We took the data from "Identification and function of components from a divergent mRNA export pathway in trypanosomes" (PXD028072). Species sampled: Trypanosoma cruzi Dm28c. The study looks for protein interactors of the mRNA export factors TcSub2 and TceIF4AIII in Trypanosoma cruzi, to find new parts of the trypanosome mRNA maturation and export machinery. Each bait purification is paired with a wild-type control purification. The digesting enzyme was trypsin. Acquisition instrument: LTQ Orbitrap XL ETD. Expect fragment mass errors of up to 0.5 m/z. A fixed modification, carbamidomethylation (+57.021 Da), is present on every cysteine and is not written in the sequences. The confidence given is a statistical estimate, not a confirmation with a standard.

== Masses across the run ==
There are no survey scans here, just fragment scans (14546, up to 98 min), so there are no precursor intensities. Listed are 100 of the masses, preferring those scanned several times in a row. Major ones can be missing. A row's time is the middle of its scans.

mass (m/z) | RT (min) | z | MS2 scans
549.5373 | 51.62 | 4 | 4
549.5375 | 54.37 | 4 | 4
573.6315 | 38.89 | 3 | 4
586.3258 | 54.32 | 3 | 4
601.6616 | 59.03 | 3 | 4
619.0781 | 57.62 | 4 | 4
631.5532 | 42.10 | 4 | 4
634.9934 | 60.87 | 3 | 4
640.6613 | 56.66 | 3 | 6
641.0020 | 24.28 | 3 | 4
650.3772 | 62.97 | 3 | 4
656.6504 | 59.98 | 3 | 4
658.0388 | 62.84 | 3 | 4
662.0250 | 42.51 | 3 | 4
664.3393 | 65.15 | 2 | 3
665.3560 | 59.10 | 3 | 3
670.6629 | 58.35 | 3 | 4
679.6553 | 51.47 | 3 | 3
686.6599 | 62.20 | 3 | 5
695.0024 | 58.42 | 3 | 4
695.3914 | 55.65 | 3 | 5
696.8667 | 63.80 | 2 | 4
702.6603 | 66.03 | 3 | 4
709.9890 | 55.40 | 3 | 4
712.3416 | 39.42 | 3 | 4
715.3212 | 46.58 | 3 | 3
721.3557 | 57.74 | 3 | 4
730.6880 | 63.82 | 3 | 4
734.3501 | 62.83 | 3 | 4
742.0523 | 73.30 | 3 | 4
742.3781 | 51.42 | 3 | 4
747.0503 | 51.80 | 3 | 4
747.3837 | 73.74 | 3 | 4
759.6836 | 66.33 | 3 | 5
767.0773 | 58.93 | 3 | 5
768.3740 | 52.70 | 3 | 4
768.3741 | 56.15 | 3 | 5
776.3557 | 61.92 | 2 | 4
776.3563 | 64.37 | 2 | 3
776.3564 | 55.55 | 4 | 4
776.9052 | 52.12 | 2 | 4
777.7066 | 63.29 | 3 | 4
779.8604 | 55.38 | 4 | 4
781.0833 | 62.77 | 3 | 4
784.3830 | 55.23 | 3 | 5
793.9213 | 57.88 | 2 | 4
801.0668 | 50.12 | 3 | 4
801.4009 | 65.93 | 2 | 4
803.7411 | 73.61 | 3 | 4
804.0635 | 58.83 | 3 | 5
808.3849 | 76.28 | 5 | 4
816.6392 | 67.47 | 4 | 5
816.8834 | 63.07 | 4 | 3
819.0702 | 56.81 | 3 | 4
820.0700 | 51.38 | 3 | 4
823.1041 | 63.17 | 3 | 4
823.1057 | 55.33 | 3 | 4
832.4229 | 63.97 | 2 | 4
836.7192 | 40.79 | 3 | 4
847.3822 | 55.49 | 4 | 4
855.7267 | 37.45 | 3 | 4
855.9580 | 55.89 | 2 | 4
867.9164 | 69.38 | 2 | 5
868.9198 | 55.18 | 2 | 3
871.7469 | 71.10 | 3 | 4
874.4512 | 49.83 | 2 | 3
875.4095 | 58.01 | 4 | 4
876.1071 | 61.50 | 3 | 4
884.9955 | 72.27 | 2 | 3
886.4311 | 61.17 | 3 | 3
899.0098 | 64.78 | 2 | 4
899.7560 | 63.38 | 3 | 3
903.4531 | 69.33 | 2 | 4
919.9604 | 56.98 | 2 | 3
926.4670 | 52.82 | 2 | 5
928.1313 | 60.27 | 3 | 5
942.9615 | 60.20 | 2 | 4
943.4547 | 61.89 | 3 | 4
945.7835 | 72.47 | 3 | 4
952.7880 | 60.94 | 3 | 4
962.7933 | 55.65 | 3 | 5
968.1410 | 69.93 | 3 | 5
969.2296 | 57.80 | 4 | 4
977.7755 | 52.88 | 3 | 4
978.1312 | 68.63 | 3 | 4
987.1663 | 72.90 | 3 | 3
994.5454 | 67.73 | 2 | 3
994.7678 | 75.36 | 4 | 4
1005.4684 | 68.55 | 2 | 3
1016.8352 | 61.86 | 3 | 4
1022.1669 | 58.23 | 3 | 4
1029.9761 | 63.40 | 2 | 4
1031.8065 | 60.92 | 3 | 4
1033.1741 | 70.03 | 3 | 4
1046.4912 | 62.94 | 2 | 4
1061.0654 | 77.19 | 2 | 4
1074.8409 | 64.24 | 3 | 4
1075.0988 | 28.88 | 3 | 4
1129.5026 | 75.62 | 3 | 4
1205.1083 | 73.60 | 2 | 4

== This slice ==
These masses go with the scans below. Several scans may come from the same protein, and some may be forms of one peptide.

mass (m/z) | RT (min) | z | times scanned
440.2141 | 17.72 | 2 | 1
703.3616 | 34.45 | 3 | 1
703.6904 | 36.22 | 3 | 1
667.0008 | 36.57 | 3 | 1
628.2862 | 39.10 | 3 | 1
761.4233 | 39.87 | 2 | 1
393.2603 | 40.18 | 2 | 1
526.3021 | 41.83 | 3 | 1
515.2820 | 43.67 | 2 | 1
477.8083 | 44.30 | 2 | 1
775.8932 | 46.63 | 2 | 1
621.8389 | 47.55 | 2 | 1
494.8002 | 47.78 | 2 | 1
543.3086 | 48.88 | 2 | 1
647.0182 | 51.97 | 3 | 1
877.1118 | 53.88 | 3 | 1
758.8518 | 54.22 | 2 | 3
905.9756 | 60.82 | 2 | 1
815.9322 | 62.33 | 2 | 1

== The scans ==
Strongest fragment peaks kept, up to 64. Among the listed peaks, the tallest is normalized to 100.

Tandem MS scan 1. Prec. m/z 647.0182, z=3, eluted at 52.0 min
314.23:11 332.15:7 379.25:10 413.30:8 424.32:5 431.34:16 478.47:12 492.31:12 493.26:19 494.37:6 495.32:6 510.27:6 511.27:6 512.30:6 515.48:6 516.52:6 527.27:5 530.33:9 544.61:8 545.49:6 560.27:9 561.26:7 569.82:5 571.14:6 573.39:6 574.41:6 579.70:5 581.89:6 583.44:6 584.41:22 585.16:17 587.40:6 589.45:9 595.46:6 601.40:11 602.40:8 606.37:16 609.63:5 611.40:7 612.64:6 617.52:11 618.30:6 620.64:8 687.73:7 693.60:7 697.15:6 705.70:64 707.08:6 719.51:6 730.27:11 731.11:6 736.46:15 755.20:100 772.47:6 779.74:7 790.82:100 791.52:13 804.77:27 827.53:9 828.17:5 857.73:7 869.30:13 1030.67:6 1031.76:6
Interpretation: DSEVVELPANPTLADLKK
Chance of being right: 90%
From: Putative 3-oxo-5-alpha-steroid 4-dehydrogenase (C4B63_11g67, A0A2V2VWH9)
Assigned peaks:
584.41 y11 2+
705.70 y13 2+
755.20 y14 2+
804.77 y15 2+
332.15 b3
431.34 b4
530.33 b5
772.47 b7
314.23 b3-H2O
413.30 b4-H2O
869.30 y16 2+ or b8

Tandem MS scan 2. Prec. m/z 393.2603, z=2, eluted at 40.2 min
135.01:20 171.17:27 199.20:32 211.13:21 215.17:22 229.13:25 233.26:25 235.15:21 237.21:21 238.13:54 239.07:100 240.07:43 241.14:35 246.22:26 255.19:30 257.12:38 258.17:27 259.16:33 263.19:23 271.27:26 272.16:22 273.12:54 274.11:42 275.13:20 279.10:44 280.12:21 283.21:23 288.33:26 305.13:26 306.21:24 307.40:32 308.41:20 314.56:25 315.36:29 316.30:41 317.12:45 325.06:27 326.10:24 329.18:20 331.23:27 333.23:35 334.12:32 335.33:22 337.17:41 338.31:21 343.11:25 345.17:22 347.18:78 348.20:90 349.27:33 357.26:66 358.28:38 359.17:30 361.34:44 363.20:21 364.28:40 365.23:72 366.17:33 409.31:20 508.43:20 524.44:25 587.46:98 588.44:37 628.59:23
Interpretation: VVILDVK
Chance of being right: 90%
From: Eukaryotic release factor 3 (TCDM_00711, V5BWI6)
Assigned peaks:
246.22 y2
361.34 y3
587.46 y5
199.20 b2
171.17 a2
588.44 y5 M+1

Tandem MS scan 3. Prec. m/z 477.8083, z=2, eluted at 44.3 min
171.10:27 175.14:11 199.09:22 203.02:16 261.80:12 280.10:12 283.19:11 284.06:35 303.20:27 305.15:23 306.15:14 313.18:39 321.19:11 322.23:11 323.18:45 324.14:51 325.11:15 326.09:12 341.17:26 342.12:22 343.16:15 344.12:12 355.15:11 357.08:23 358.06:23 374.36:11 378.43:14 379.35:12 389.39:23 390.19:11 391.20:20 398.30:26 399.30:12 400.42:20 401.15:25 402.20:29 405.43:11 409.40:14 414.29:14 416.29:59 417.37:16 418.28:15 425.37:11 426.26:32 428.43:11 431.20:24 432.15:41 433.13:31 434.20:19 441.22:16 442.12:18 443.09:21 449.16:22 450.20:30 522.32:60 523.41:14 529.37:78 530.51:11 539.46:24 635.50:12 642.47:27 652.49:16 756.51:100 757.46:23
Interpretation: VVNILLQR
Chance of being right: 99%
From: Clathrin heavy chain (TCDM_03193, V5BJW2)
Assigned peaks:
175.14 y1
303.20 y2
416.29 y3
529.37 y4
642.47 y5
756.51 y6
428.43 y7 2+
199.09 b2
313.18 b3
426.26 b4
539.46 b5
652.49 b6
522.32 b5-NH3
171.10 a2
398.30 y3-H2O or a4
417.37 y3 M+1
523.41 b5-NH3 M+1
530.51 y4 M+1
757.46 y6 M+1

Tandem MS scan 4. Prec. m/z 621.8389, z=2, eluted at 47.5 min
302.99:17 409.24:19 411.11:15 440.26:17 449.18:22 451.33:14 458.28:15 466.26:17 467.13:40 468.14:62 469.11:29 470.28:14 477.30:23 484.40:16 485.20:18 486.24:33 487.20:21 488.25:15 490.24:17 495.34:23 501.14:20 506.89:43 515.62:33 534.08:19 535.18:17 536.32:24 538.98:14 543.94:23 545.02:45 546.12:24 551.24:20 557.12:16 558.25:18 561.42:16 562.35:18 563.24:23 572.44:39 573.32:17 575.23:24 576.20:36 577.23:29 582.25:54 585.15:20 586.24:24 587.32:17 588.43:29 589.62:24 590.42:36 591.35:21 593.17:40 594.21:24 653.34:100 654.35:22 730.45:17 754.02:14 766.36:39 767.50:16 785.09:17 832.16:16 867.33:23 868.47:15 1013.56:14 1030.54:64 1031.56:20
Interpretation: VLYTLASNFSK
Chance of being right: 99%
From: Clathrin heavy chain (TCDM_03193, V5BJW2)
Assigned peaks:
495.34 y4
582.25 y5
653.34 y6
766.36 y7
867.33 y8
1030.54 y9
477.30 b4
590.42 b5
730.45 b7-H2O
572.44 y10 2+ or b5-H2O
654.35 y6 M+1
767.50 y7 M+1
868.47 y8 M+1
1031.56 y9 M+1

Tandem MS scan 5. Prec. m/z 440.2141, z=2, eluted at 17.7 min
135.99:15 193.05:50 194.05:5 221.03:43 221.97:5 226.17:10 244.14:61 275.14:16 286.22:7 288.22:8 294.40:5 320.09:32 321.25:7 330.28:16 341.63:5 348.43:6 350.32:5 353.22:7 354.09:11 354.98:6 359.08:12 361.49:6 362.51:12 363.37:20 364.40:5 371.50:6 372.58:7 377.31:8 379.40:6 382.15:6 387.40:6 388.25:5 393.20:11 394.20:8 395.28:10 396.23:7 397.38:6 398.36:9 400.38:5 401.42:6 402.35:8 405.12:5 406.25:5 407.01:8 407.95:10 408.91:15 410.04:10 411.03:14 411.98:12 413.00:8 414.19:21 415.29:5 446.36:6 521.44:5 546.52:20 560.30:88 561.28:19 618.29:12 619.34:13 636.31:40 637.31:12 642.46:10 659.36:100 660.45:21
Interpretation: GYVNSDPK
Chance of being right: 99%
From: Putative 3-oxo-5-alpha-steroid 4-dehydrogenase (C4B63_11g67, A0A2V2VWH9)
Assigned peaks:
244.14 y2
359.08 y3
560.30 y5
659.36 y6
330.28 y6 2+
221.03 b2
320.09 b3
636.31 b6
226.17 y2-H2O
618.29 b6-H2O
193.05 a2
135.99 Imm-Y
561.28 y5 M+1
637.31 b6 M+1
660.45 y6 M+1

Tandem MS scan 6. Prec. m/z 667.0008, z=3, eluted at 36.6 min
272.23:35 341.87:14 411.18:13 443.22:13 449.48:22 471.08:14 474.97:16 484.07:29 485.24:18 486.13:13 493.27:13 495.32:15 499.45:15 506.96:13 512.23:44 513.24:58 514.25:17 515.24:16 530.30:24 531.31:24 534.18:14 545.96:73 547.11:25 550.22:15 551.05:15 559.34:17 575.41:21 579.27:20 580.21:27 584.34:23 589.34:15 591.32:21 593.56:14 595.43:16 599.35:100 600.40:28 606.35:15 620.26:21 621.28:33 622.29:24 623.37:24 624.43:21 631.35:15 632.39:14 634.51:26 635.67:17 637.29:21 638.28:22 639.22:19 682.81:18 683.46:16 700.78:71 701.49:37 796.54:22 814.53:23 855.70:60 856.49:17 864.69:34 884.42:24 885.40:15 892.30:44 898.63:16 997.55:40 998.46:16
Interpretation: VVDGHAGTFISTNTPTEPR
Chance of being right: 99%
From: Clathrin heavy chain (TCDM_03193, V5BJW2)
Assigned peaks:
272.23 y2
599.35 y5
814.53 y7
579.27 b6
884.42 b9
997.55 b10
499.45 b10 2+
593.56 b12 2+
700.78 b14 2+
864.69 b17 2+
855.70 b17-H2O 2+
600.40 y5 M+1
885.40 b9 M+1
998.46 b10 M+1

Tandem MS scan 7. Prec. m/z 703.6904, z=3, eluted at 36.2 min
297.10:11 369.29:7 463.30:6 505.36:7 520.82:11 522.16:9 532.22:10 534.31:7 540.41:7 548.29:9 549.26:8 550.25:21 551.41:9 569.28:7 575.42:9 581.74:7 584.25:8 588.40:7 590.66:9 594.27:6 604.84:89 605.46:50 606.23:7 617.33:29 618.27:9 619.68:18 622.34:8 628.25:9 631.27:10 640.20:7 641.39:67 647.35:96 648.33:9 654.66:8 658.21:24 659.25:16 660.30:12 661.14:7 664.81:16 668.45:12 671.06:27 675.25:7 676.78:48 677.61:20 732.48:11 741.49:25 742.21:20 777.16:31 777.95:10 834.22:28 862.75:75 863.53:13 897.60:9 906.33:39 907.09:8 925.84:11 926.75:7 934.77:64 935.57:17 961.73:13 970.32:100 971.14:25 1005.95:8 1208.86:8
Interpretation: VAAGSGNAEN[Deamidated]GQLQHVTLVDK
Chance of being right: 70%
Close rivals: other, probability 30%
From: Putative 3-oxo-5-alpha-steroid 4-dehydrogenase (C4B63_11g67, A0A2V2VWH9), if the peptide is right
Assigned peaks:
575.42 y5
590.66 y10 2+
619.68 y11 2+
676.78 y12 2+
741.49 y13 2+
777.16 y14 2+
834.22 y15 2+
862.75 y16 2+
906.33 y17 2+
934.77 y18 2+
970.32 y19 2+
647.35 y19 3+
1005.95 y20 2+
671.06 y20 3+
628.25 b8
581.74 y10-H2O 2+

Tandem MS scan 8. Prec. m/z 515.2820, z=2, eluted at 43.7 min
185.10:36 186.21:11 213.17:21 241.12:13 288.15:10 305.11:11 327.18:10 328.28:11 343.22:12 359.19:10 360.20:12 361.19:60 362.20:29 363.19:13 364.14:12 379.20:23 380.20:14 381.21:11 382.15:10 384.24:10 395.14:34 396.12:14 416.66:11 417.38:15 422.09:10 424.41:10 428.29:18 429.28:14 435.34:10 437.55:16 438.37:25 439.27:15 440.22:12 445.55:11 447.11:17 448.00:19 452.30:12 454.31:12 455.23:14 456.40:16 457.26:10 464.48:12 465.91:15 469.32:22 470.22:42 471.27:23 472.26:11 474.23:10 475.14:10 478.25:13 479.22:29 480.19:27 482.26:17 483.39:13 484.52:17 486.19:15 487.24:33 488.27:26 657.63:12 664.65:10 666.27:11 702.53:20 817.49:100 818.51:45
Interpretation: VLDGDILER
Chance of being right: 95%
From: Uncharacterized protein (TCDM_11268, V5AKG4)
Assigned peaks:
417.38 y3
702.53 y6
817.49 y7
213.17 b2
328.28 b3
482.26 b5-H2O
185.10 a2
818.51 y7 M+1

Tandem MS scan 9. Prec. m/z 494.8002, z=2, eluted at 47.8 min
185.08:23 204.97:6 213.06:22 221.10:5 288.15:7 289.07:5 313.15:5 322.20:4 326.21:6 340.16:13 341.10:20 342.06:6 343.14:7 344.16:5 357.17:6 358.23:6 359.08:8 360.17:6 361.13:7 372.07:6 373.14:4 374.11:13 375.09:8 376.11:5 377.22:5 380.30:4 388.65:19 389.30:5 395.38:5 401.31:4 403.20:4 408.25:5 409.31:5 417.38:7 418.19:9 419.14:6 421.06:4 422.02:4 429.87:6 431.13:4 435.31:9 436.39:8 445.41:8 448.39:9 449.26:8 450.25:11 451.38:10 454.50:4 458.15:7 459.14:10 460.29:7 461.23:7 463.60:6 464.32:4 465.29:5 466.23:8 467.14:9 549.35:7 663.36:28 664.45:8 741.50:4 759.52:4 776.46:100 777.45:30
Interpretation: VILNNFIR
Chance of being right: 99%
From: Clathrin heavy chain (TCDM_03193, V5BJW2)
Assigned peaks:
288.15 y2
435.31 y3
549.35 y4
663.36 y5
776.46 y6
388.65 y6 2+
445.41 y7 2+
213.06 b2
326.21 b3
418.19 y3-NH3
185.08 a2
664.45 y5 M+1
777.45 y6 M+1

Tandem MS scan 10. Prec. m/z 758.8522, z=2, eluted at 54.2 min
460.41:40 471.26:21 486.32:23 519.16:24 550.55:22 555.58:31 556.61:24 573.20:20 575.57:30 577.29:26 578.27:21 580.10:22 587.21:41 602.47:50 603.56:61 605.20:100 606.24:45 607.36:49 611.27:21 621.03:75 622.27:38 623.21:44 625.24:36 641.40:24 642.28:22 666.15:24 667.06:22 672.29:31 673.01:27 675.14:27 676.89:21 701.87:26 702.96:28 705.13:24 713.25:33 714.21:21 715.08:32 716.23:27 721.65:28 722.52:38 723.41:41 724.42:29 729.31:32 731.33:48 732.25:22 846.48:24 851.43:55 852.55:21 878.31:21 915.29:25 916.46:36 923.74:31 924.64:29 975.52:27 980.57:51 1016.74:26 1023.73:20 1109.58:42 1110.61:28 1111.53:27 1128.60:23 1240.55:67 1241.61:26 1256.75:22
Interpretation: LYMEEEDFTALR
Chance of being right: 99%
From: Clathrin heavy chain (TCDM_03193, V5BJW2)
Assigned peaks:
460.41 y4
607.36 y5
722.52 y6
851.43 y7
980.57 y8
1109.58 y9
555.58 y9 2+
1240.55 y10
621.03 y10 2+
666.15 b5
519.16 b4-H2O
852.55 y7 M+1
1110.61 y9 M+1
1241.61 y10 M+1

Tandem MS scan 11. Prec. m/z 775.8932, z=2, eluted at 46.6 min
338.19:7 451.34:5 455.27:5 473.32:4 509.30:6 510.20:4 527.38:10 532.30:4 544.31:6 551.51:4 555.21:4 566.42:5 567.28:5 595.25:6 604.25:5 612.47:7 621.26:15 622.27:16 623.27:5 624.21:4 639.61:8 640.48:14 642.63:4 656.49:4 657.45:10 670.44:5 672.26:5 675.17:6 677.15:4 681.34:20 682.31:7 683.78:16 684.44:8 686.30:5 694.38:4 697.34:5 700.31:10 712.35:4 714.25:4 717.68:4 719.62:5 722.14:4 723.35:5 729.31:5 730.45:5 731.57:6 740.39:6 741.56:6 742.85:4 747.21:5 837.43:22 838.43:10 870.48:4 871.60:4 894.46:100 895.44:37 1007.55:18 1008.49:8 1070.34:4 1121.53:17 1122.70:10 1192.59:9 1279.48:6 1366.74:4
Interpretation: IASSANLGGVDDLYR
Chance of being right: 99%
From: Clathrin heavy chain (TCDM_03193, V5BJW2)
Assigned peaks:
338.19 y2
451.34 y3
566.42 y4
681.34 y5
837.43 y7
894.46 y8
1007.55 y9
1121.53 y10
1192.59 y11
640.48 y12 2+
1366.74 y13
683.78 y13 2+
544.31 b6
657.45 b7
714.25 b8
870.48 b10
527.38 b6-NH3
697.34 b8-NH3
682.31 y5 M+1
838.43 y7 M+1
895.44 y8 M+1
1008.49 y9 M+1
1122.70 y10 M+1

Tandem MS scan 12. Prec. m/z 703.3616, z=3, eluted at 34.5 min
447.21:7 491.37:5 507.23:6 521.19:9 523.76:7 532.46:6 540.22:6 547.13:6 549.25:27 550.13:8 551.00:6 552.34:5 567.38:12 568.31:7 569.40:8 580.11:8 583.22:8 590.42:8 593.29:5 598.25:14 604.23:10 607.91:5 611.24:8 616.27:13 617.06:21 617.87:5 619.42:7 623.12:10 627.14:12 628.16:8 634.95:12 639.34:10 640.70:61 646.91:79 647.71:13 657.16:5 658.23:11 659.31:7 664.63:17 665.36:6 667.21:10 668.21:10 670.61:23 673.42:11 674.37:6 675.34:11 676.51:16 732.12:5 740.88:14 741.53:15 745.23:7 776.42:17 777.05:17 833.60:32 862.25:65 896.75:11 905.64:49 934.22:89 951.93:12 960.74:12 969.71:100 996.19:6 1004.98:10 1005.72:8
Interpretation: VAAGSGNAENGQLQHVTLVDK
Chance of being right: 99%
From: Putative 3-oxo-5-alpha-steroid 4-dehydrogenase (C4B63_11g67, A0A2V2VWH9)
Assigned peaks:
619.42 y11 2+
676.51 y12 2+
740.88 y13 2+
776.42 y14 2+
833.60 y15 2+
862.25 y16 2+
905.64 y17 2+
604.23 y17 3+
934.22 y18 2+
969.71 y19 2+
646.91 y19 3+
1004.98 y20 2+
670.61 y20 3+
540.22 b7-NH3

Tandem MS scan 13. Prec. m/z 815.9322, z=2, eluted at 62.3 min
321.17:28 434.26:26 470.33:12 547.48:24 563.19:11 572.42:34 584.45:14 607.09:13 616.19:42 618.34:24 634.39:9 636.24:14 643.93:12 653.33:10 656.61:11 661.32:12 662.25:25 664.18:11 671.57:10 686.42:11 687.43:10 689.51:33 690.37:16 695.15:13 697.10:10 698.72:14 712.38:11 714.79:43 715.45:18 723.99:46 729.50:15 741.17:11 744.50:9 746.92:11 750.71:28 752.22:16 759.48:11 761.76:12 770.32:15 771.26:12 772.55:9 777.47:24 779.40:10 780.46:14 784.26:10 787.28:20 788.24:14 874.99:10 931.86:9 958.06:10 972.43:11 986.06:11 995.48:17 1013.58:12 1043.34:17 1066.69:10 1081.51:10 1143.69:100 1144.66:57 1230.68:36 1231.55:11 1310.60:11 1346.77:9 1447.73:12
Interpretation: IATDSPDELAALLSSK
Chance of being right: 99%
From: Probable 26S proteasome regulatory subunit rpn-6.2 (C4B63_34g309, A0A2V2VBM9)
Assigned peaks:
321.17 y3
434.26 y4
547.48 y5
618.34 y6
689.51 y7
1143.69 y11
572.42 y11 2+
1230.68 y12
616.19 y12 2+
723.99 y14 2+
759.48 y15 2+
1013.58 b10
1310.60 b13
470.33 b5-H2O
995.48 b10-H2O
690.37 y7 M+1
1144.66 y11 M+1
1231.55 y12 M+1

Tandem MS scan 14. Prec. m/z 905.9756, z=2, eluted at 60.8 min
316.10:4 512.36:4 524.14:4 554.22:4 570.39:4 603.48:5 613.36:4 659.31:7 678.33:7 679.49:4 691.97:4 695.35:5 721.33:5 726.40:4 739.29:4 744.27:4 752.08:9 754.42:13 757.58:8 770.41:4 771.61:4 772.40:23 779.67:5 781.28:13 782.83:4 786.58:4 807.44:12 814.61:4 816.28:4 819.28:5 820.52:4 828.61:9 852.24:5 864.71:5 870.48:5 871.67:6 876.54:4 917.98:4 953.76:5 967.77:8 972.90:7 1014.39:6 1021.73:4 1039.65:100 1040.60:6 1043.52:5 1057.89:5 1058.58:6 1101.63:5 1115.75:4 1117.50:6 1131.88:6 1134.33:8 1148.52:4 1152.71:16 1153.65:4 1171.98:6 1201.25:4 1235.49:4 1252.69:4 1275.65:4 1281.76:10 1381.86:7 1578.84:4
Interpretation: DSEVVELPANPTLADLK
Chance of being right: 90%
From: Putative 3-oxo-5-alpha-steroid 4-dehydrogenase (C4B63_11g67, A0A2V2VWH9)
Assigned peaks:
757.58 y7
871.67 y8
1039.65 y10
1152.71 y11
1281.76 y12
659.31 b6
772.40 b7
1252.69 b12
512.36 b5-H2O
754.42 b7-H2O
1040.60 y10 M+1
1153.65 y11 M+1

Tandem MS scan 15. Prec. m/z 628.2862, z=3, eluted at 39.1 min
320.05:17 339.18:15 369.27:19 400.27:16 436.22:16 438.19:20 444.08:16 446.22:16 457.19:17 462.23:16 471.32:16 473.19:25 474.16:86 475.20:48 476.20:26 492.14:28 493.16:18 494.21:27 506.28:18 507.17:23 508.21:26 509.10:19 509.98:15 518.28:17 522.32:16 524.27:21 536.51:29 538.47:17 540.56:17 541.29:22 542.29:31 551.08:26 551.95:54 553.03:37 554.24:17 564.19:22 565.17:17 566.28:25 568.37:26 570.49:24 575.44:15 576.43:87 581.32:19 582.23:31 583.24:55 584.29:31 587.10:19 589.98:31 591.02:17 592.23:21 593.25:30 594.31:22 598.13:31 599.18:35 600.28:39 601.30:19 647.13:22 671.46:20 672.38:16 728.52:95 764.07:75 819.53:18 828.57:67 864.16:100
Interpretation: GVAEAYNNQDTHFFNR
Chance of being right: 99%
From: Probable 26S proteasome regulatory subunit rpn-6.2 (C4B63_34g309, A0A2V2VBM9)
Assigned peaks:
436.22 y3
583.24 y4
589.98 y9 2+
647.13 y10 2+
728.52 y11 2+
764.07 y12 2+
828.57 y13 2+
864.16 y14 2+
576.43 y14 3+
474.16 b9 2+
582.23 b11 2+
339.18 b4-H2O

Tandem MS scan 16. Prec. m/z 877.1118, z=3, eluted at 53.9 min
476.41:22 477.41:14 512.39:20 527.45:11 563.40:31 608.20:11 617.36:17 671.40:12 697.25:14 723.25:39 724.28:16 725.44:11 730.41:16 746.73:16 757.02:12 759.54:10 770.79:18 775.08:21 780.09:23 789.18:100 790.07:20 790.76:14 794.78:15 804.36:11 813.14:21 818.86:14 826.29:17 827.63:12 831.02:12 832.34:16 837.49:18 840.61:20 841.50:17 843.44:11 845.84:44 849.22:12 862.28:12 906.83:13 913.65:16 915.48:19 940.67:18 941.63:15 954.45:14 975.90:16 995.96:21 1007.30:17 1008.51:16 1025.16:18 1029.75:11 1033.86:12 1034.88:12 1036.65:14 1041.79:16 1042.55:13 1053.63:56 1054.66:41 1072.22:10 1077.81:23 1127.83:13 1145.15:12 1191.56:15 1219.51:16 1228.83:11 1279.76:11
Interpretation: LVEAVQQTALPESEVDEEVSTTVR
Chance of being right: 90%
From: Clathrin heavy chain (TCDM_03193, V5BJW2)
Assigned peaks:
476.41 y4
563.40 y5
789.18 y14 2+
845.84 y15 2+
512.39 b5
940.67 b9
1053.63 b10
1279.76 b12
1077.81 b20 2+
1036.65 b10-NH3
1054.66 b10 M+1

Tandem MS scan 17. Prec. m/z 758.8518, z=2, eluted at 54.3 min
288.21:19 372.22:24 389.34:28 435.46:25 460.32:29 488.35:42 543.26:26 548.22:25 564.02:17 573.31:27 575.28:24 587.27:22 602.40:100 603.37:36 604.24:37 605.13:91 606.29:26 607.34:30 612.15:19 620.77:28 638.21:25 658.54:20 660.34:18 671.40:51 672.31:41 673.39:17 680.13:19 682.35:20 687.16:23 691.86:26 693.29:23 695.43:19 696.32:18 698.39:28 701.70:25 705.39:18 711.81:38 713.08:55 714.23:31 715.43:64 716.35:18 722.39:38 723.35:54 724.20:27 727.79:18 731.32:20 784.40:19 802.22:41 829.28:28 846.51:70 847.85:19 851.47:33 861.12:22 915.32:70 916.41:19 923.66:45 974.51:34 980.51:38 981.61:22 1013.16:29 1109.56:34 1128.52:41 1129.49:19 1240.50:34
The same precursor as scan 10 and at about the same time. Shared peaks include scan 10's y4, y5, y6, y7, y8, y9, y10 and y10 2+.
Interpretation: LYMEEEDFTALR
Chance of being right: 90%
From: Clathrin heavy chain (TCDM_03193, V5BJW2)
Assigned peaks:
288.21 y2
460.32 y4
607.34 y5
722.39 y6
851.47 y7
980.51 y8
1109.56 y9
1240.50 y10
620.77 y10 2+
705.39 y6-NH3
638.21 a5
981.61 y8 M+1

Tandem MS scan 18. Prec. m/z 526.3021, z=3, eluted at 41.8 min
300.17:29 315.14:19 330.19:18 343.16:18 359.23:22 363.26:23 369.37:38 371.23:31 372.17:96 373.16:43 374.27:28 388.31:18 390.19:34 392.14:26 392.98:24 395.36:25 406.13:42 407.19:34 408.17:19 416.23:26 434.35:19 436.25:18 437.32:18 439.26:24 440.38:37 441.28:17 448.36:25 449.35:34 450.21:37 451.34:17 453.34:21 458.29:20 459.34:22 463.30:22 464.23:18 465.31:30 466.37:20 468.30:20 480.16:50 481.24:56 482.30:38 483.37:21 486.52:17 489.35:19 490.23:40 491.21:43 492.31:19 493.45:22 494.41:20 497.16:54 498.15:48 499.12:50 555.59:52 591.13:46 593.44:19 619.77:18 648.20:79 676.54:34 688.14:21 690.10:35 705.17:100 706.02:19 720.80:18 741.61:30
Interpretation: APNNALRVPEVLQR
Chance of being right: 99%
From: Clathrin heavy chain (TCDM_03193, V5BJW2)
Assigned peaks:
416.23 y3
741.61 y6
499.12 y8 2+
555.59 y9 2+
591.13 y10 2+
648.20 y11 2+
705.17 y12 2+
468.30 b5
369.37 b7 2+

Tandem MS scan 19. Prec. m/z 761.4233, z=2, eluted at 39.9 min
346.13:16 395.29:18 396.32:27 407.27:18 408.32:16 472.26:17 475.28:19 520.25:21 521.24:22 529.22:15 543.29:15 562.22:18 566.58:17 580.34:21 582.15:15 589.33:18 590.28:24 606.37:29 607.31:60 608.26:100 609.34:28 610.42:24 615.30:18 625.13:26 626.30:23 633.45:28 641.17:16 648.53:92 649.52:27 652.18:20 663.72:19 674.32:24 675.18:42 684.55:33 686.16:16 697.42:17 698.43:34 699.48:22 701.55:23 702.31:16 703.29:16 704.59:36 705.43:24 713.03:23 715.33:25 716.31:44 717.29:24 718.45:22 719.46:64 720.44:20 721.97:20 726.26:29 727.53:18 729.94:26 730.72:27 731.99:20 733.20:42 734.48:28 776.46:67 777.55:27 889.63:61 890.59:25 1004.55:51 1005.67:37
Interpretation: IIYKDLGPQVGYR
Chance of being right: 99%
From: Putative 3-oxo-5-alpha-steroid 4-dehydrogenase (C4B63_11g67, A0A2V2VWH9)
Assigned peaks:
395.29 y3
719.46 y6
776.46 y7
889.63 y8
1004.55 y9
648.53 y11 2+
633.45 b5
720.44 y6 M+1
777.55 y7 M+1
890.59 y8 M+1
1005.67 y9 M+1

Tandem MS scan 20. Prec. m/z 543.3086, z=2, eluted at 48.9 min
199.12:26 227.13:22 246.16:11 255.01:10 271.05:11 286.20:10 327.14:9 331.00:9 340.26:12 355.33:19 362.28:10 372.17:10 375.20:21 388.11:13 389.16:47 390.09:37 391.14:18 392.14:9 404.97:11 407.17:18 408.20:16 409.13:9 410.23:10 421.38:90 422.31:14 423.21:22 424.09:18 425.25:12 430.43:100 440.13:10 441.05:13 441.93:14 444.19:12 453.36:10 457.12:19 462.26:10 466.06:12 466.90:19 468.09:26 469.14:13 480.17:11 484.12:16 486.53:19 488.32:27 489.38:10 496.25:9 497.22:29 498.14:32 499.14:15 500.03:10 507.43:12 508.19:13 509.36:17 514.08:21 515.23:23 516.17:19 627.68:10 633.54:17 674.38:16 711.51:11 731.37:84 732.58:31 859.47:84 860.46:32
Interpretation: LIQGWLEAR
Chance of being right: 99%
From: Clathrin heavy chain (TCDM_03193, V5BJW2)
Assigned peaks:
246.16 y2
375.20 y3
488.32 y4
674.38 y5
731.37 y6
859.47 y7
430.43 y7 2+
227.13 b2
355.33 b3
711.51 b6
199.12 a2
489.38 y4 M+1
860.46 y7 M+1

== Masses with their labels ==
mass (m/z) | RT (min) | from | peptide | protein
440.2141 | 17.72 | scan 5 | GYVNSDPK | Putative 3-oxo-5-alpha-steroid 4-dehydrogenase (A0A2V2VWH9)
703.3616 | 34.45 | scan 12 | VAAGSGNAENGQLQHVTLVDK | Putative 3-oxo-5-alpha-steroid 4-dehydrogenase (A0A2V2VWH9)
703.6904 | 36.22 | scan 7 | VAAGSGNAEN[Deamidated]GQLQHVTLVDK (uncertain) | Putative 3-oxo-5-alpha-steroid 4-dehydrogenase (A0A2V2VWH9), if the peptide is right
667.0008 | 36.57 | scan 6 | VVDGHAGTFISTNTPTEPR | Clathrin heavy chain (V5BJW2)
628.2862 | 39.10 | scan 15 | GVAEAYNNQDTHFFNR | Probable 26S proteasome regulatory subunit rpn-6.2 (A0A2V2VBM9)
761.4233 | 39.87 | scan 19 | IIYKDLGPQVGYR | Putative 3-oxo-5-alpha-steroid 4-dehydrogenase (A0A2V2VWH9)
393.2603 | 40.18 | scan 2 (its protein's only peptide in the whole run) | VVILDVK | Eukaryotic release factor 3 (V5BWI6) (rests on one peptide)
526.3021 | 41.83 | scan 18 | APNNALRVPEVLQR | Clathrin heavy chain (V5BJW2)
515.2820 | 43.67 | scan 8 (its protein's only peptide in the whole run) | VLDGDILER | Uncharacterized protein (V5AKG4) (rests on one peptide)
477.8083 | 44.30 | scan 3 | VVNILLQR | Clathrin heavy chain (V5BJW2)
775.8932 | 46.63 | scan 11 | IASSANLGGVDDLYR | Clathrin heavy chain (V5BJW2)
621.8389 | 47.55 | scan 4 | VLYTLASNFSK | Clathrin heavy chain (V5BJW2)
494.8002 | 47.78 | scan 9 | VILNNFIR | Clathrin heavy chain (V5BJW2)
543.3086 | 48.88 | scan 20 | LIQGWLEAR | Clathrin heavy chain (V5BJW2)
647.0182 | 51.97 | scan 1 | DSEVVELPANPTLADLKK | Putative 3-oxo-5-alpha-steroid 4-dehydrogenase (A0A2V2VWH9)
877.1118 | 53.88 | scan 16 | LVEAVQQTALPESEVDEEVSTTVR | Clathrin heavy chain (V5BJW2)
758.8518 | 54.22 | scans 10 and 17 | LYMEEEDFTALR | Clathrin heavy chain (V5BJW2)
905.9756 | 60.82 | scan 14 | DSEVVELPANPTLADLK | Putative 3-oxo-5-alpha-steroid 4-dehydrogenase (A0A2V2VWH9)
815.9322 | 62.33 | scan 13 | IATDSPDELAALLSSK | Probable 26S proteasome regulatory subunit rpn-6.2 (A0A2V2VBM9)

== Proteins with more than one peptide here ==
- Scans 1, 5, 12, 14 and 19: 5 peptides of Putative 3-oxo-5-alpha-steroid 4-dehydrogenase (C4B63_11g67, A0A2V2VWH9). These scans cover residues 67-84, 99-119, 133-145 and 337-344 of its 356 residues. Scan 7 may belong here too.
- Scans 3, 4, 6, 9, 10, 11, 16, 17, 18 and 20: 9 peptides of Clathrin heavy chain (TCDM_03193, V5BJW2). These scans cover residues 197-215, 353-367, 389-402, 490-497, 518-525, 872-880, 985-1008, 1232-1242 and 1486-1497 of its 1702 residues.
- Scans 13 and 15: 2 peptides of Probable 26S proteasome regulatory subunit rpn-6.2 (C4B63_34g309, A0A2V2VBM9). These scans cover residues 275-290 and 305-320 of its 526 residues.